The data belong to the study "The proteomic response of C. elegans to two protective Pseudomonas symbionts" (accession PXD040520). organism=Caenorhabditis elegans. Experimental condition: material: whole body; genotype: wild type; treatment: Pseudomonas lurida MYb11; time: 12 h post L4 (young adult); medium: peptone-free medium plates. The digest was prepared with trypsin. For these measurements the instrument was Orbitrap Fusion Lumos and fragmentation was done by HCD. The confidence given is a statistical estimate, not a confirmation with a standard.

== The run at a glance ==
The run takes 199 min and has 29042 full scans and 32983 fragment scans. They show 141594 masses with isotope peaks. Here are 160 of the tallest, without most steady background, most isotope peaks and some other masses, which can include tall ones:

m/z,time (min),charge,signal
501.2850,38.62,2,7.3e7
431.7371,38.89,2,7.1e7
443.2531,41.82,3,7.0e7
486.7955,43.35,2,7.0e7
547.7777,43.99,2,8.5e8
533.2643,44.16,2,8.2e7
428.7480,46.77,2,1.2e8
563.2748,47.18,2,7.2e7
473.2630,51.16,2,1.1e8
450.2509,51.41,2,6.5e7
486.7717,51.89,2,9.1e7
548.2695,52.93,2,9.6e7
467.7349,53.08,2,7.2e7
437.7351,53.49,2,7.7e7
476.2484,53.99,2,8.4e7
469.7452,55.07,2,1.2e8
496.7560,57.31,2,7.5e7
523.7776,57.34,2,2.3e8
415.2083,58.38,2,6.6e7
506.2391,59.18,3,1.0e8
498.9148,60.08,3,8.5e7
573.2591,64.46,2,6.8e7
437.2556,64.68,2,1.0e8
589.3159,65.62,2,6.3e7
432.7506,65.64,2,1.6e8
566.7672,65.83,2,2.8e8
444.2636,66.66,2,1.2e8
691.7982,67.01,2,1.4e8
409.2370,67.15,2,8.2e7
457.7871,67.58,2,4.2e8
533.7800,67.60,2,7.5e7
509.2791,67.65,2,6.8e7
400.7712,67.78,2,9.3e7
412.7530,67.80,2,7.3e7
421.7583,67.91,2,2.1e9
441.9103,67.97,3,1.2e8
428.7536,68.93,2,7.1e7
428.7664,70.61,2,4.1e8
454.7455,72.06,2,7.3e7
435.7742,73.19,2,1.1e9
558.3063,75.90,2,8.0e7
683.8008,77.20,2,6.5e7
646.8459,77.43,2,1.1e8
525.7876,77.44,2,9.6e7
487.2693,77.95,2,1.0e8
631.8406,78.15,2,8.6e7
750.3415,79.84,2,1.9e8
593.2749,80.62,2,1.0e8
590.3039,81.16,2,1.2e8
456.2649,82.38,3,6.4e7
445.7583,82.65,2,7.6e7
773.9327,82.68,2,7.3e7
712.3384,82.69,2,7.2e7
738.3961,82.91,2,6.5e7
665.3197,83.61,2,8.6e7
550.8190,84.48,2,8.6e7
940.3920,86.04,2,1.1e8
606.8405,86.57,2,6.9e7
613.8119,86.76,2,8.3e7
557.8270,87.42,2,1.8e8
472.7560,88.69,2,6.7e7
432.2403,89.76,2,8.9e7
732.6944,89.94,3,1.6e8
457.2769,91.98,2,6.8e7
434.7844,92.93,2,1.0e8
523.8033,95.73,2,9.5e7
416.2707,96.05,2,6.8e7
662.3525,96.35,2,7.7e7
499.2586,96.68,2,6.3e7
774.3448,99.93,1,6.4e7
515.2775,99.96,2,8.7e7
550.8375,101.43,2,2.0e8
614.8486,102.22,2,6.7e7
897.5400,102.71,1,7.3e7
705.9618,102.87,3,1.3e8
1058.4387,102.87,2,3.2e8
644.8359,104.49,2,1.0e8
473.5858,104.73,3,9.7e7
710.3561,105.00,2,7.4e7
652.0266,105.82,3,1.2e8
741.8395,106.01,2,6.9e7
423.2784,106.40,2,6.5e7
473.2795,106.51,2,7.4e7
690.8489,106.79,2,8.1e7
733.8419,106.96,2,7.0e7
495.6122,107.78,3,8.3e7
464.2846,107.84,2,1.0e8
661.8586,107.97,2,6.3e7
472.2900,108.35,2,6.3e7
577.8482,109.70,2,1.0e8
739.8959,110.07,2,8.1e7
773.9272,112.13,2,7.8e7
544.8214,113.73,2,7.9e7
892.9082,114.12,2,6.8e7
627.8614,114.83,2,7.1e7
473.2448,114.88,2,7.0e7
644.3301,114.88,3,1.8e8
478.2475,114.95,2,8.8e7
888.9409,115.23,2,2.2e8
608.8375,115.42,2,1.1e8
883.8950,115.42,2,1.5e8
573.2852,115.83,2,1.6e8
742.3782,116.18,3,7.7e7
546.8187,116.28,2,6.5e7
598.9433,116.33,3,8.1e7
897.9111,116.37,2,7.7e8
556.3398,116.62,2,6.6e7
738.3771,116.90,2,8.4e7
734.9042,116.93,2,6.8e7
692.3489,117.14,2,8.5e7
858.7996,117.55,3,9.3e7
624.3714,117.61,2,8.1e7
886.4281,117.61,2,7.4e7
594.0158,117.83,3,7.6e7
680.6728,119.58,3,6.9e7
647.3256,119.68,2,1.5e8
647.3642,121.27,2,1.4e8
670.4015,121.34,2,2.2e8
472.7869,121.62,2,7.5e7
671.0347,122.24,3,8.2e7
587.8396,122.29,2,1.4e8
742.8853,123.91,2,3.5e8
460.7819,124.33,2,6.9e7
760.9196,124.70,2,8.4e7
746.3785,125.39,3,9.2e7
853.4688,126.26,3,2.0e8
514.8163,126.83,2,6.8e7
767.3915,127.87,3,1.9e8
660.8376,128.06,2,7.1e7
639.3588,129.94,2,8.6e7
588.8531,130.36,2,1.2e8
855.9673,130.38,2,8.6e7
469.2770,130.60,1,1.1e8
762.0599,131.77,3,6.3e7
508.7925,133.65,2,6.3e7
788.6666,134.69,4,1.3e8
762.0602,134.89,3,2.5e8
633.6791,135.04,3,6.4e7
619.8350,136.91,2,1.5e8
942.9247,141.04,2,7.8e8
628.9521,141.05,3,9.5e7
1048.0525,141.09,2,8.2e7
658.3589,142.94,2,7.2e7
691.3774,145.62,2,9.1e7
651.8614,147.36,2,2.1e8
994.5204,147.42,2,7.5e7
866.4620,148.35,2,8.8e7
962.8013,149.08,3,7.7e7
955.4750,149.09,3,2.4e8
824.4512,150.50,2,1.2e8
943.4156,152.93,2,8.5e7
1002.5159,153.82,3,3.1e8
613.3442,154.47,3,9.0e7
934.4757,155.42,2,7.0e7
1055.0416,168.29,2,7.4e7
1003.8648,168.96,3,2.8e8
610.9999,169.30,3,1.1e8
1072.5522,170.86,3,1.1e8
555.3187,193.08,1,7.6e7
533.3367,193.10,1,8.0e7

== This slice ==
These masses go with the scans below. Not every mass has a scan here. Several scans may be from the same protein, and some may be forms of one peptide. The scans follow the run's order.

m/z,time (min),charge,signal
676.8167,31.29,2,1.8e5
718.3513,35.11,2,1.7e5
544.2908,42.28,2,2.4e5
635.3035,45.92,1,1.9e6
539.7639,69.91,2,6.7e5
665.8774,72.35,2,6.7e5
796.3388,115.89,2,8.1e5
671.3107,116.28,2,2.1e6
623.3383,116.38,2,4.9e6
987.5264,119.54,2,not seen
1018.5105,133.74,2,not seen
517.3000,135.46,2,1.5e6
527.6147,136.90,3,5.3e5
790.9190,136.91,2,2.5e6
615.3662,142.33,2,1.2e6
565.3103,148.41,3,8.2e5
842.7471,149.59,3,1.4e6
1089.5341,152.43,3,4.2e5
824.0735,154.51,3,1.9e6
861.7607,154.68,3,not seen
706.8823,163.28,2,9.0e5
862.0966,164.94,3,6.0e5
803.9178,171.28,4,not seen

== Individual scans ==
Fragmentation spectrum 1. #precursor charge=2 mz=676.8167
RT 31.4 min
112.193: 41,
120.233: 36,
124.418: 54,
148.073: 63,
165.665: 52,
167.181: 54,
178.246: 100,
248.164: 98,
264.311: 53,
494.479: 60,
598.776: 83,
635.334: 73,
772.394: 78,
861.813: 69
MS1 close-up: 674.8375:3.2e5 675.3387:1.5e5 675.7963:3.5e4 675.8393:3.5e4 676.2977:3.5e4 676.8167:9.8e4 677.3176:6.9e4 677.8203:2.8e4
Peak labels:
mz,ion
248.164,y2+ +TK
635.334,y6+
772.394,y7+ +H
598.776,y10++ +TC[Carbamidomethyl]Y
ID: GVTC[Carbamidomethyl]YHSSNVTK (fairly high, 90%)

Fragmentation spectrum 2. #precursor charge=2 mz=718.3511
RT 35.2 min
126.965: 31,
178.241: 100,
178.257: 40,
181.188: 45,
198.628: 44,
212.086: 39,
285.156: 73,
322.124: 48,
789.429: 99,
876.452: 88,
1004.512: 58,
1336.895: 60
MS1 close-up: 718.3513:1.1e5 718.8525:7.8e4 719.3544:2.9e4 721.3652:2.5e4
Peak labels:
mz,ion
789.429,y7+
876.452,y8+ +S
1004.512,y9+ +Q
285.156,b3+ +VGQ
ID: VGQM[Oxidation]QSSLTQGQR (fairly high, 90%)

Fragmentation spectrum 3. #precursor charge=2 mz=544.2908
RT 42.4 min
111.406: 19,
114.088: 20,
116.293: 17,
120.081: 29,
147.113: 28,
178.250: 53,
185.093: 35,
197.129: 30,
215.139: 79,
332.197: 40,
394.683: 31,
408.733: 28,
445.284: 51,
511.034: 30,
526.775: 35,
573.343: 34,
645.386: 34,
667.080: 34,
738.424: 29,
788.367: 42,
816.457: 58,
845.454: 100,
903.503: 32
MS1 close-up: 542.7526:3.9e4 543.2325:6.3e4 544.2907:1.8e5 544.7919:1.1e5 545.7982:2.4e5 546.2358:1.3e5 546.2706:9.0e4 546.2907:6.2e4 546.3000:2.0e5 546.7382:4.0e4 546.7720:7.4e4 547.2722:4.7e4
Peak labels:
mz,ion
147.113,y1+ +K
332.197,y3+ +GQ
445.284,y4+ +I
573.343,y5+ +Q
845.454,y8+ +NSA
215.139,a2+
ID: ELNSAQIGQK (high, 99%)

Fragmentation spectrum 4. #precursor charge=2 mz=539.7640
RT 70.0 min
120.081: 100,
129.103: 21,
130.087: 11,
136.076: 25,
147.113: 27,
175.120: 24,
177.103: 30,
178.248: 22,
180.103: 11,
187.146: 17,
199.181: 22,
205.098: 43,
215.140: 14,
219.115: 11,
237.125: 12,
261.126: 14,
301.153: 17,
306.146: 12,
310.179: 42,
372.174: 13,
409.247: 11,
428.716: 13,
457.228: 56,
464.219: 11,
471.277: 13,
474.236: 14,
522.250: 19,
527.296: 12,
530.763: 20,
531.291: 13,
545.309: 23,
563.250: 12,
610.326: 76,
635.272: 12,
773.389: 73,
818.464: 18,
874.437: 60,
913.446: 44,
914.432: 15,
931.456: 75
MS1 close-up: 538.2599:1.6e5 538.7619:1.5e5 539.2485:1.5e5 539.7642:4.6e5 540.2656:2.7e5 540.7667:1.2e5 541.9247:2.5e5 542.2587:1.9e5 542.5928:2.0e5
Peak labels:
mz,ion
147.113,y1+ +K
310.179,y2+ +Y
409.247,y3+ +V
610.326,y5+ +SN
773.389,y6+ +Y
874.437,y7+ +T
931.456,y8+ +G
205.098,b2+ +FG
306.146,b3+ +T
129.103,y1-H2O+
130.087,y1-NH3+
428.716,y7-H2O++
913.446,y8-H2O+
914.432,y8-NH3+
457.228,y8-H2O++
177.103,a2+
530.763,p-H2O++
301.153,internal SNV
464.219,internal YSNV
120.081,imm(F)
136.076,imm(Y)
ID: FGTYSNVYK (high, 99%)

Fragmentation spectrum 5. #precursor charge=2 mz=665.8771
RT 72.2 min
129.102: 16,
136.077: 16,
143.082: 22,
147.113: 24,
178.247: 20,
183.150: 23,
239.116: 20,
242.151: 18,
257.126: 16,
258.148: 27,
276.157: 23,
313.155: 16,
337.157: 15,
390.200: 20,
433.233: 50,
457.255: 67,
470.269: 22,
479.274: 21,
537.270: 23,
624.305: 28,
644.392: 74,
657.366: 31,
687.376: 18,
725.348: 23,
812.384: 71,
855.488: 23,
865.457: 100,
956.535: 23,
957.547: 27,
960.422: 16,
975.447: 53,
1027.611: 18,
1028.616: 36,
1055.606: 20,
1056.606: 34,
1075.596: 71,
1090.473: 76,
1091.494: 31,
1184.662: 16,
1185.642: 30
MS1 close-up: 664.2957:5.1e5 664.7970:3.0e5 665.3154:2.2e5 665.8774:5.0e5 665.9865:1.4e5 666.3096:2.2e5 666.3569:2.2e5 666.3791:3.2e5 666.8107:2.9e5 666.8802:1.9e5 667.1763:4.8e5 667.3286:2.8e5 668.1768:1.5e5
Peak labels:
mz,ion
147.113,y1+ +K
276.157,y2+ +E
687.376,y6+
644.392,b5+
855.488,b7+ +PN
956.535,b8+ +T
1055.606,b9+ +V
129.102,y1-H2O+
258.148,y2-H2O+
1027.611,a9+
657.366,p-NH3++
957.547,b8+ M+1
ID: RLFVQPNTVEK (high, 99%)
Probable co-eluting peptide: AAVDYSTSFNEK [z=2] - b2+ 143.082, b3+ 242.151, y3+ 390.200, y4+ 537.270, y5+ 624.305, y6+ 725.348, y7+ 812.384, y8+ 975.447, y9+ 1090.473

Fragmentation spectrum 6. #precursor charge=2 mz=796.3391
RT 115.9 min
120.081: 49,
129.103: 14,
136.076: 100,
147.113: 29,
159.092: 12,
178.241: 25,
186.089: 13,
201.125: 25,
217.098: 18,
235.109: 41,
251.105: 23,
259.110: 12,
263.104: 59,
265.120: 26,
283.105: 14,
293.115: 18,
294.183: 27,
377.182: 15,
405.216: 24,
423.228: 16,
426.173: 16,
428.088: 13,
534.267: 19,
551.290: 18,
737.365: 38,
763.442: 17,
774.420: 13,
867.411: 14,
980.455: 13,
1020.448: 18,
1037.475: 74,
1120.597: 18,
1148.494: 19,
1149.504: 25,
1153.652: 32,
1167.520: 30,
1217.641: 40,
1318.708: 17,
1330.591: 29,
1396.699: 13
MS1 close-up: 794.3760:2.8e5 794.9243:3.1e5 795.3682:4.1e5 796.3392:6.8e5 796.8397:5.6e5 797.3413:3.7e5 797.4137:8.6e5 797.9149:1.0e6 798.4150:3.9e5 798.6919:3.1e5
Peak labels:
mz,ion
147.113,y1+ +K
294.183,y2+ +F
423.228,y3+ +E
551.290,y4+ +Q
737.365,y5+ +W
980.455,y7+ +NE
1037.475,y8+ +G
263.104,b2+ +FD
426.173,b3+ +Y
129.103,y1-H2O+
405.216,y3-H2O+
1020.448,y8-NH3+
1149.504,y9-NH3+
235.109,a2+
265.120,internal YE-CO
293.115,internal YE
120.081,imm(F)
136.076,imm(Y)
159.092,imm(W)
ID: FDYEGNEWQEFK (high, 99%)

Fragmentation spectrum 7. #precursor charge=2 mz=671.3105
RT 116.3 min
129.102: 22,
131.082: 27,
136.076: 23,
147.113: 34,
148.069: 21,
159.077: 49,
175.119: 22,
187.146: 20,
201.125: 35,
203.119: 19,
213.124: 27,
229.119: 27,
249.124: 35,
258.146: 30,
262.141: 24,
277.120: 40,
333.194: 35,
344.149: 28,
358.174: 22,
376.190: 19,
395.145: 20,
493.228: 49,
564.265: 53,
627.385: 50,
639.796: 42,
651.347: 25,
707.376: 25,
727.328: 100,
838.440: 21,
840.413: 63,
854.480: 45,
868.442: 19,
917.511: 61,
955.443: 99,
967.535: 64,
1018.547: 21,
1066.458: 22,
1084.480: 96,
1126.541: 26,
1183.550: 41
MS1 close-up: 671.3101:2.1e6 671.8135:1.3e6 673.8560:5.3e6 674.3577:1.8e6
Peak labels:
mz,ion
147.113,y1+ +K
333.194,y2+ +W
493.228,y3+ +C[Carbamidomethyl]
564.265,y4+ +A
727.328,y5+ +Y
840.413,y6+ +L
955.443,y7+ +D
1084.480,y8+ +E
1183.550,y9+ +V
159.077,b2+ +SA
258.146,b3+ +V
129.102,y1-H2O+
1066.458,y8-H2O+
131.082,a2+
201.125,internal VE-CO
229.119,internal VE
344.149,internal VED
136.076,imm(Y)
ID: SAVEDLYAC[Carbamidomethyl]WK (high, 99%)

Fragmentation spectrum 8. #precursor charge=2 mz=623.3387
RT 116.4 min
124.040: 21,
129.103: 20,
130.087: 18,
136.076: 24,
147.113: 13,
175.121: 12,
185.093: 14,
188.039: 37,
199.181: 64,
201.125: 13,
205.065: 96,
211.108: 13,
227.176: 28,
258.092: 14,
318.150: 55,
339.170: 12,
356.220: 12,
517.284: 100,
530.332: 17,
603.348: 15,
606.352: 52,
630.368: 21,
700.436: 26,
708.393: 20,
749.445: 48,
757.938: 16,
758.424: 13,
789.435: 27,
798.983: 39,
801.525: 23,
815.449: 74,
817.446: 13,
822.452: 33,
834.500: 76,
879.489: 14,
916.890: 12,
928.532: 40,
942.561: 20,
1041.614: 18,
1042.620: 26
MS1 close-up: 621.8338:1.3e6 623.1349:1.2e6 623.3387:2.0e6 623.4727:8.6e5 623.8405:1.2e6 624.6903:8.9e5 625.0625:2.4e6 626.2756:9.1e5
Peak labels:
mz,ion
147.113,y1+ +K
517.284,y4+ +PC[Carbamidomethyl]L
630.368,y5+ +L
758.424,y6+ +Q
815.449,y7+ +G
928.532,y8+ +L
1041.614,y9+ +L
205.065,b2+ +GM[Oxidation]
318.150,b3+ +L
129.103,y1-H2O+
130.087,y1-NH3+
ID: GM[Oxidation]LLGQLPC[Carbamidomethyl]LK (high, 99%)

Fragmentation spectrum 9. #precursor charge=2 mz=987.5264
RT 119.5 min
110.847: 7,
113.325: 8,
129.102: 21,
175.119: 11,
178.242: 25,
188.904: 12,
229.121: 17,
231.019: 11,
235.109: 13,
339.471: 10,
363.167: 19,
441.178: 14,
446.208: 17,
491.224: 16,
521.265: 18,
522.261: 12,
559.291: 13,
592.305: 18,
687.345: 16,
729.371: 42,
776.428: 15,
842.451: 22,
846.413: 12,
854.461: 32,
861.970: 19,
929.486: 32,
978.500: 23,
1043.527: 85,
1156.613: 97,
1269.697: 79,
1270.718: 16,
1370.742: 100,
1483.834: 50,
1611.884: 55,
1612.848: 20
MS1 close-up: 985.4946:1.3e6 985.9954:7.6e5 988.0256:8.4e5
Peak labels:
mz,ion
175.119,y1+ +R
521.265,y5+
592.305,y6+ +A
729.371,y7+ +H
842.451,y8+ +L
929.486,y9+ +S
1043.527,y10+ +N
522.261,y10++
1156.613,y11+ +L
1269.697,y12+ +L
1370.742,y13+ +T
1483.834,y14+ +L
1611.884,y16+ +GA
235.109,b2+ +YA
363.167,b3+ +Q
491.224,b5+ +GA
861.970,y17-NH3++
687.345,b7-H2O+
ID: YAQGALTLLNSLHASGTTR (high, 99%)

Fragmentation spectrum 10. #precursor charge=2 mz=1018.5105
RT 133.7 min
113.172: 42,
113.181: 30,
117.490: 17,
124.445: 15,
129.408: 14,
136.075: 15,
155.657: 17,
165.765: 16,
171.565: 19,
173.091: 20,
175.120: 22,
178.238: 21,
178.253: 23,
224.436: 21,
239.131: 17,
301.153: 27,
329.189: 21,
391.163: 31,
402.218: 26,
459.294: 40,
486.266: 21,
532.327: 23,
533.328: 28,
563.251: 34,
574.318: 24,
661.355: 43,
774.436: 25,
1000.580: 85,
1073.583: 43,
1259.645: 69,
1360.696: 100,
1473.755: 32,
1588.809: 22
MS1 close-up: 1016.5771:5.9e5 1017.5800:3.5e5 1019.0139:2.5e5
Peak labels:
mz,ion
459.294,y4+
574.318,y5+ +D
661.355,y6+ +S
774.436,y7+ +L
1073.583,y10+ +GLE
1259.645,y12+ +GE
1360.696,y13+ +T
1473.755,y14+ +I
1588.809,y15+ +D
173.091,b2+ +TA
301.153,b3+ +Q
563.251,b5+ +FD
391.163,internal QFD
ID: TAQFDITGEGLELSDIQAK (high, 99%)

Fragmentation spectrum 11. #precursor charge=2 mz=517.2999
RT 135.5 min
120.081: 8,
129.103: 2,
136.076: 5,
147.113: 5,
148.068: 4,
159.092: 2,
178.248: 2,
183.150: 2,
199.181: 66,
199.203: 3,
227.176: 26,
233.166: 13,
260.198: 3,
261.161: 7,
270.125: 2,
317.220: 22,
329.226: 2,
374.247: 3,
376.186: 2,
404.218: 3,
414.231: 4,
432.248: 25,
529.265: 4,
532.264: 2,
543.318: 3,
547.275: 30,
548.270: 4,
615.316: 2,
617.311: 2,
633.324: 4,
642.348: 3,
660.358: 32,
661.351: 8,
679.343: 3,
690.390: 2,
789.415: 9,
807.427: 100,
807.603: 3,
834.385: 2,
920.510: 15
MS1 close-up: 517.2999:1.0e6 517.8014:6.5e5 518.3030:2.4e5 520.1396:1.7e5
Peak labels:
mz,ion
147.113,y1+ +K
260.198,y2+ +I
317.220,y3+ +G
432.248,y4+ +N[Deamidated]
547.275,y5+ +D
660.358,y6+ +L
807.427,y7+ +F
404.218,y7++
920.510,y8+ +L
227.176,b2+ +LL
374.247,b3+ +F
129.103,y1-H2O+
529.265,y5-H2O+
642.348,y6-H2O+
789.415,y7-H2O+
199.181,a2+
233.166,internal LF-CO
261.161,internal LF
376.186,internal FLD
120.081,imm(F)
ID: LLFLDN[Deamidated]GIK (high, 99%)

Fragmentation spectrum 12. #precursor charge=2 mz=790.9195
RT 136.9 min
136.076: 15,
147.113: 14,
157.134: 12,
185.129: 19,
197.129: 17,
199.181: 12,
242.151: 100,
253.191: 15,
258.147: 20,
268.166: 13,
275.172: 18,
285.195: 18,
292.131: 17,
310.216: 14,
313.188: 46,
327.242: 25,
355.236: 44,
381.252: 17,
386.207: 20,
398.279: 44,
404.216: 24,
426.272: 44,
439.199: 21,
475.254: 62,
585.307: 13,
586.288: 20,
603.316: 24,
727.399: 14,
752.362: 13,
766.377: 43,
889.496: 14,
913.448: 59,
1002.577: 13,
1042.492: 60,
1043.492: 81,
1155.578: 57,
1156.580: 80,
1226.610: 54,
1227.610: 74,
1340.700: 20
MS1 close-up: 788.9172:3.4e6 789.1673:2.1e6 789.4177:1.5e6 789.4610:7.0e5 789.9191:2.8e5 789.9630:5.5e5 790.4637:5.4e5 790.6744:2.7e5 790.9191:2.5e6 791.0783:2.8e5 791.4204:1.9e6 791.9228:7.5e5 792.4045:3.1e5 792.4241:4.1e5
Peak labels:
mz,ion
147.113,y1+ +K
275.172,y2+ +Q
404.216,y3+ +E
475.254,y4+ +A
603.316,y5+ +Q
766.377,y6+ +Y
913.448,y7+ +F
1042.492,y8+ +E
1155.578,y9+ +L
1226.610,y10+ +A
242.151,b3+ +AGL
355.236,b4+ +L
426.272,b5+ +A
258.147,y2-NH3+
386.207,y3-H2O+
585.307,y5-H2O+
586.288,y5-NH3+
327.242,a4+
398.279,a5+
157.134,internal LA-CO
185.129,internal LA
292.131,internal YQ
439.199,internal FYQ
136.076,imm(Y)
1156.580,y9+ M+1
1227.610,y10+ M+1
ID: AGLLALEFYQAEQK (high, 99%)

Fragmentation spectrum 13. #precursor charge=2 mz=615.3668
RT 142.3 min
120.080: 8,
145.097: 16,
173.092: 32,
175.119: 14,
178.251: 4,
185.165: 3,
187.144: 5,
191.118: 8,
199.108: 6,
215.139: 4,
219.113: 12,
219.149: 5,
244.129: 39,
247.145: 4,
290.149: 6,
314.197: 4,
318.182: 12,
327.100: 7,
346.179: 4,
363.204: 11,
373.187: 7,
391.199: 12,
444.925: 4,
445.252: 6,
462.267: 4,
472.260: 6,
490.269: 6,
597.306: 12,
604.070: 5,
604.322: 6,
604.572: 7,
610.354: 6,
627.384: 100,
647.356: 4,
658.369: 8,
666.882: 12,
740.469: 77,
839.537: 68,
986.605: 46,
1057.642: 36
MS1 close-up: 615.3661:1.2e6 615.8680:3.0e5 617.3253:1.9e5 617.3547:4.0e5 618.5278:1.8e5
Peak labels:
mz,ion
175.119,y1+ +R
627.384,y5+
314.197,y5++
740.469,y6+ +L
839.537,y7+ +V
986.605,y8+ +F
1057.642,y9+ +A
173.092,b2+ +TA
244.129,b3+ +A
391.199,b4+ +F
490.269,b5+ +V
610.354,y5-NH3+
373.187,b4-H2O+
472.260,b5-H2O+
145.097,a2+
363.204,a4+
191.118,internal AF-CO
219.113,internal AF
219.149,internal FV-CO
247.145,internal FV
290.149,internal AAF
318.182,internal AFV
120.080,imm(F)
ID: TAAFVLPILER (high, 99%)

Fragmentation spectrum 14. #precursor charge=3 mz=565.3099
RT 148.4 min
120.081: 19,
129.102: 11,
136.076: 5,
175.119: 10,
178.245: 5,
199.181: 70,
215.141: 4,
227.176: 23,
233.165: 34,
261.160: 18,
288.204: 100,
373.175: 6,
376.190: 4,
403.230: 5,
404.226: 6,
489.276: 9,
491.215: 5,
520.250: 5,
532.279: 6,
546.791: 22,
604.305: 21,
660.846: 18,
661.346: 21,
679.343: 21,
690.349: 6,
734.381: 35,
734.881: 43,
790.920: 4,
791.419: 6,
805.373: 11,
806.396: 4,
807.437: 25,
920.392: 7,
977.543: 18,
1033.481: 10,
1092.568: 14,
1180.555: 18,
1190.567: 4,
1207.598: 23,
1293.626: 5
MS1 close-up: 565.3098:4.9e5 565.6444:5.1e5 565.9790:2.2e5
Compared with scan 11, the neutral mass is about 660.32 Da heavier. Recurring here: that scan's b2+. Shifted by that mass, divided by the ion's charge: scan 11's y1+ to 807.437 (y6+ here), y3+ to 977.543 (y8+ here), y4+ to 1092.568 (y9+ here), y5+ to 1207.598 (y10+ here), y7++ to 734.381 (y12++ here).
Peak labels:
mz,ion
175.119,y1+ +R
288.204,y2+ +I
403.230,y3+ +D
532.279,y4+ +E
679.343,y5+ +F
807.437,y6+ +K
404.226,y6++
977.543,y8+ +GI
489.276,y8++
1092.568,y9+ +N[Deamidated]
546.791,y9++
1207.598,y10+ +D
604.305,y10++
660.846,y11++ +L
734.381,y12++ +F
790.920,y13++ +L
227.176,b2+ +LL
1190.567,y10-NH3+
199.181,a2+
233.165,internal LF-CO
261.160,internal LF
376.190,internal FLD
491.215,internal FLDN[Deamidated]
120.081,imm(F)
661.346,y11++ M+1
734.881,y12++ M+1
791.419,y13++ M+1
ID: LLFLDN[Deamidated]GIKFEDIR (high, 99%)

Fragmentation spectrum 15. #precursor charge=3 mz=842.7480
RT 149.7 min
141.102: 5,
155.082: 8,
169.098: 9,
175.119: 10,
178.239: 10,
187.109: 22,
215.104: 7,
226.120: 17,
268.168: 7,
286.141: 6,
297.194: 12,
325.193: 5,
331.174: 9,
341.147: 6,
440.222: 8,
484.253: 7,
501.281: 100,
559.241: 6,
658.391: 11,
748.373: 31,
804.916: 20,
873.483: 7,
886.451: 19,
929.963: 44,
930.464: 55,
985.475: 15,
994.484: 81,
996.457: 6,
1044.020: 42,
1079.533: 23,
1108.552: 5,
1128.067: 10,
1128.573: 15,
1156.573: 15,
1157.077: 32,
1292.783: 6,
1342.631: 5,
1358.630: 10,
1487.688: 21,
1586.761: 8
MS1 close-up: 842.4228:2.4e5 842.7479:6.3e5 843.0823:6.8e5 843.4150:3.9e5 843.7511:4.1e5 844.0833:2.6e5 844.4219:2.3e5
Peak labels:
mz,ion
175.119,y1+ +R
501.281,y5+
748.373,y13++
804.916,y14++ +I
886.451,y15++ +Y
929.963,y16++ +S
994.484,y17++ +E
1044.020,y18++ +V
1079.533,y19++ +A
1128.067,y20++ +P
1156.573,y21++ +G
215.104,b2+ +DV
440.222,b5+ +GPA
484.253,y5-NH3+
985.475,y17-H2O++
187.109,a2+
141.102,internal PA-CO
155.082,internal GP
169.098,internal PA
226.120,internal GPA
268.168,internal PAV
341.147,internal DPAG
930.464,y16++ M+1
1128.573,y20++ M+1
1157.077,y21++ M+1
ID: DVGPAVESYIGFIENYRDPAGTR (high, 99%)

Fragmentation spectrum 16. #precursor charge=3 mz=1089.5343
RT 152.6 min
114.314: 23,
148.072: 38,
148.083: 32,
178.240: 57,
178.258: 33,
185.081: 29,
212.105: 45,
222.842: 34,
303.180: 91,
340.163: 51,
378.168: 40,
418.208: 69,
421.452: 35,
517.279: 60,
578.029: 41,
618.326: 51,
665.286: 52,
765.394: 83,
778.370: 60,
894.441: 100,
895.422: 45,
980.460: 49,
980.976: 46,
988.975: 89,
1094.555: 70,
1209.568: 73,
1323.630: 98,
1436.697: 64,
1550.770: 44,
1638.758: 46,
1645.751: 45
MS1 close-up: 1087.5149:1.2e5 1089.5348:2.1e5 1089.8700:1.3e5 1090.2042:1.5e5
Peak labels:
mz,ion
303.180,y3+ +AGR
418.208,y4+ +D
517.279,y5+ +V
618.326,y6+ +T
765.394,y7+ +F
894.441,y8+ +E
1094.555,y10+ +TV
1323.630,y12+ +ND
1436.697,y13+ +L
1550.770,y14+ +N
988.975,y18++
378.168,b3+ +VYD
665.286,b6+ +ASE
778.370,b7+ +I
980.460,y18-NH3++
212.105,internal PN
340.163,internal PNQ
ID: VYDASEIIVGEIPNQSNLNDTVEFTVDAGR selected as M+1 (high, 99%)

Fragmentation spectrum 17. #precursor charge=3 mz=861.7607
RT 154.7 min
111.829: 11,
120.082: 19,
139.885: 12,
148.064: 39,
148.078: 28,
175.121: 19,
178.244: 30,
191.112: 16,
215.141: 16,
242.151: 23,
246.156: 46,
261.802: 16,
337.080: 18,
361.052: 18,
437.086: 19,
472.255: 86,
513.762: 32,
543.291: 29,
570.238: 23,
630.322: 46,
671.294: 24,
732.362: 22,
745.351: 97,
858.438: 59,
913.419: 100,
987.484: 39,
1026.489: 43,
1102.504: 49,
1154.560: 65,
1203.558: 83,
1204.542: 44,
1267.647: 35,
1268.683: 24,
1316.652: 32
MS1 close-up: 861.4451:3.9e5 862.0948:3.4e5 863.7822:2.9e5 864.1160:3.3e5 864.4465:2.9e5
Peak labels:
mz,ion
175.121,y1+ +R
246.156,y2+ +A
472.255,y4+ +PE
543.291,y5+ +A
630.322,y6+ +S
745.351,y7+ +D
858.438,y8+ +I
987.484,y9+ +E
1102.504,y10+ +D
1203.558,y11+ +T
1316.652,y12+ +L
913.419,b8+
1026.489,b9+ +I
1154.560,b10+ +Q
1267.647,b11+ +I
215.141,internal LT
242.151,internal IQ
671.294,internal PVDEET
ID: IPVDEETEIQILTDEIDSAPEAR (high, 99%)

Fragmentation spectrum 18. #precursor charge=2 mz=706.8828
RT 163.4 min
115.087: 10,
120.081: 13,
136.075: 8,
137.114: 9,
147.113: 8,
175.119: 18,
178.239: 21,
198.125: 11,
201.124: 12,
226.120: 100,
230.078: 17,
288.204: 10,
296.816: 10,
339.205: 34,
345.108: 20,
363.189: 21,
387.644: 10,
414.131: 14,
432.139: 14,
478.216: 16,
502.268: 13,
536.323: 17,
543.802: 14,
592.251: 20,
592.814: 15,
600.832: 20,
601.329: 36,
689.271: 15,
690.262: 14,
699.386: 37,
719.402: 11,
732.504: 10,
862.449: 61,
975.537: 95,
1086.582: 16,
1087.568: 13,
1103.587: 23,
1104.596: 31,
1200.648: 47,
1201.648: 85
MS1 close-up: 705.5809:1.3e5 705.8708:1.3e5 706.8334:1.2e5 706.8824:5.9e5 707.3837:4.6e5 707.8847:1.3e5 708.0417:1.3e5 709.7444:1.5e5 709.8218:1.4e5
Peak labels:
mz,ion
175.119,y1+ +R
288.204,y2+ +I
536.323,y4+ +FT
699.386,y5+ +Y
862.449,y6+ +Y
975.537,y7+ +L
1103.587,y8+ +Q
1200.648,y9+ +P
600.832,y9++
1086.582,y8-NH3+
339.205,internal PQL
502.268,internal PQLY
120.081,imm(F)
136.075,imm(Y)
1104.596,y8+ M+1
ID: [Acetyl]-AVPQLYYFTIR (high, 99%)

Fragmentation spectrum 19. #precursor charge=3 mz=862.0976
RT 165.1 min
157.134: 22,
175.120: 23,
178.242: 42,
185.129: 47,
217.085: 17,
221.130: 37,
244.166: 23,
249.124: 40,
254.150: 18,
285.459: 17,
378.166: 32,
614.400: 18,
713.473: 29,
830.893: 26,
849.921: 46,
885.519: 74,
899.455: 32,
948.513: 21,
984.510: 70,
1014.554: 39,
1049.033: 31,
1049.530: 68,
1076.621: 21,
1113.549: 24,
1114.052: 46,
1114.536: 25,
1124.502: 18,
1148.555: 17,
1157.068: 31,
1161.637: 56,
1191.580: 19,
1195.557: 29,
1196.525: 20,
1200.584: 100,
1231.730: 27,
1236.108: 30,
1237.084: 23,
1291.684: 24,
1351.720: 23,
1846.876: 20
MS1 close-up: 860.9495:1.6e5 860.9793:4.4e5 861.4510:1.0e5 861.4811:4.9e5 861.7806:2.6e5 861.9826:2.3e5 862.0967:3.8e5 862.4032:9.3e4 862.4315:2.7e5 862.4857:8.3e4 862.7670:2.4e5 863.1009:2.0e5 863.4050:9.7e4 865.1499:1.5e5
Peak labels:
mz,ion
175.120,y1+ +R
614.400,y5+
713.473,y6+ +V
885.519,y8+ +GD
1014.554,y9+ +E
1161.637,y10+ +F
849.921,y15++
899.455,y16++ +V
984.510,y18++ +GI
1049.033,y19++ +E
1113.549,y20++ +E
1157.068,y21++ +S
1200.584,y22++ +S
1236.108,y23++ +A
185.129,b2+ +LA
1124.502,b11+
1195.557,b12+ +A
1148.555,y21-NH3++
1191.580,y22-H2O++
254.150,b3-H2O+
157.134,a2+
244.166,a3+
1049.530,y19++ M+1
1114.052,y20++ M+1
ID: LASSEEGIVSEAVEFEGDVVQIVR with a sodium ion in place of a proton (+21.982 Da) (unlocalised) (fairly high, 90%)

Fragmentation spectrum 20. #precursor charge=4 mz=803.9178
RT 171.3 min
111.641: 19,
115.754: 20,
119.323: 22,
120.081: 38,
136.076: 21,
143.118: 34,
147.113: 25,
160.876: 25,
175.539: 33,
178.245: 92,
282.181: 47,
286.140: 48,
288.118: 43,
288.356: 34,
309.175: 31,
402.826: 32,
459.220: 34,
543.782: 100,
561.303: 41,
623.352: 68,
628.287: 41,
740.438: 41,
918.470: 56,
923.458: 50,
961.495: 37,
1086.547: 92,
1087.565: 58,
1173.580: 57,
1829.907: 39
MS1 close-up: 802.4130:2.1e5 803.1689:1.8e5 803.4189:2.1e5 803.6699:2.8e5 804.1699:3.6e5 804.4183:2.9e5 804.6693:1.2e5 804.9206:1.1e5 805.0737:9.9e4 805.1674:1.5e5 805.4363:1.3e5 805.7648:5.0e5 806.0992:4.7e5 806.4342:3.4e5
Peak labels: none made
ID: no confident match

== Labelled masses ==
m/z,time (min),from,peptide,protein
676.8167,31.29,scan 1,GVTC[Carbamidomethyl]YHSSNVTK,dpt-1
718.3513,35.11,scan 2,VGQM[Oxidation]QSSLTQGQR,ddx-27
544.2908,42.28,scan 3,ELNSAQIGQK,fln-2
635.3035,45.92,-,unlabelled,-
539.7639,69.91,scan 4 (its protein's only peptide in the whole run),FGTYSNVYK,Peroxiredoxin-like 2A (Q22020) (rests on one peptide)
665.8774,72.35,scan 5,RLFVQPNTVEK,dpt-1
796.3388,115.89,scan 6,FDYEGNEWQEFK,gst-10
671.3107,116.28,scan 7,SAVEDLYAC[Carbamidomethyl]WK,dpt-1
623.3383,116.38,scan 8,GM[Oxidation]LLGQLPC[Carbamidomethyl]LK,gst-10
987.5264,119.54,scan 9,YAQGALTLLNSLHASGTTR,gyg-2
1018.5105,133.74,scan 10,TAQFDITGEGLELSDIQAK,fln-2
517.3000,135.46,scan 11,LLFLDN[Deamidated]GIK,gst-10
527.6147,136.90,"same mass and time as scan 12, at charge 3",AGLLALEFYQAEQK,dpt-1
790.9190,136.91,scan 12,AGLLALEFYQAEQK,dpt-1
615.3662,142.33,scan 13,TAAFVLPILER,ddx-27
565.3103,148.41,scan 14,LLFLDN[Deamidated]GIKFEDIR,gst-10
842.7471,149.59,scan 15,DVGPAVESYIGFIENYRDPAGTR,dpt-1
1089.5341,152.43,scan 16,VYDASEIIVGEIPNQSNLNDTVEFTVDAGR selected as M+1,fln-2
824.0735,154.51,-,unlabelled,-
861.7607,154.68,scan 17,IPVDEETEIQILTDEIDSAPEAR,fln-2
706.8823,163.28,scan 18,[Acetyl]-AVPQLYYFTIR,gst-10
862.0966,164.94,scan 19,LASSEEGIVSEAVEFEGDVVQIVR with a sodium ion in place of a proton (+21.982 Da) (unlocalised),dpt-1
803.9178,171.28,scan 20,unlabelled,-

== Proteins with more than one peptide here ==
- Scans 1, 5, 7, 12, 15 and 19: 6 peptides of Dipeptidyl peptidase 3 (dpt-1, G5ECW7). These scans cover residues 205-216, 254-277, 332-354, 575-588, 692-702 and 729-739 of its 745 residues.
- Scans 2 and 13: 2 peptides of RNA helicase (ddx-27, Q95XM9). These scans cover residues 199-209 and 420-432 of its 739 residues.
- Scans 3, 10, 16 and 17: 4 peptides of Calponin-homology (CH) domain-containing protein (fln-2, D0VWL6). These scans cover residues 975-993, 1918-1947, 2267-2289 and 2500-2509 of its 3611 residues.
- Scans 6, 8, 11, 14 and 18: 5 peptides of Glutathione S-transferase P 10 (gst-10, Q9N4X8). These scans cover residues 2-12, 20-45 and 47-57 of its 210 residues.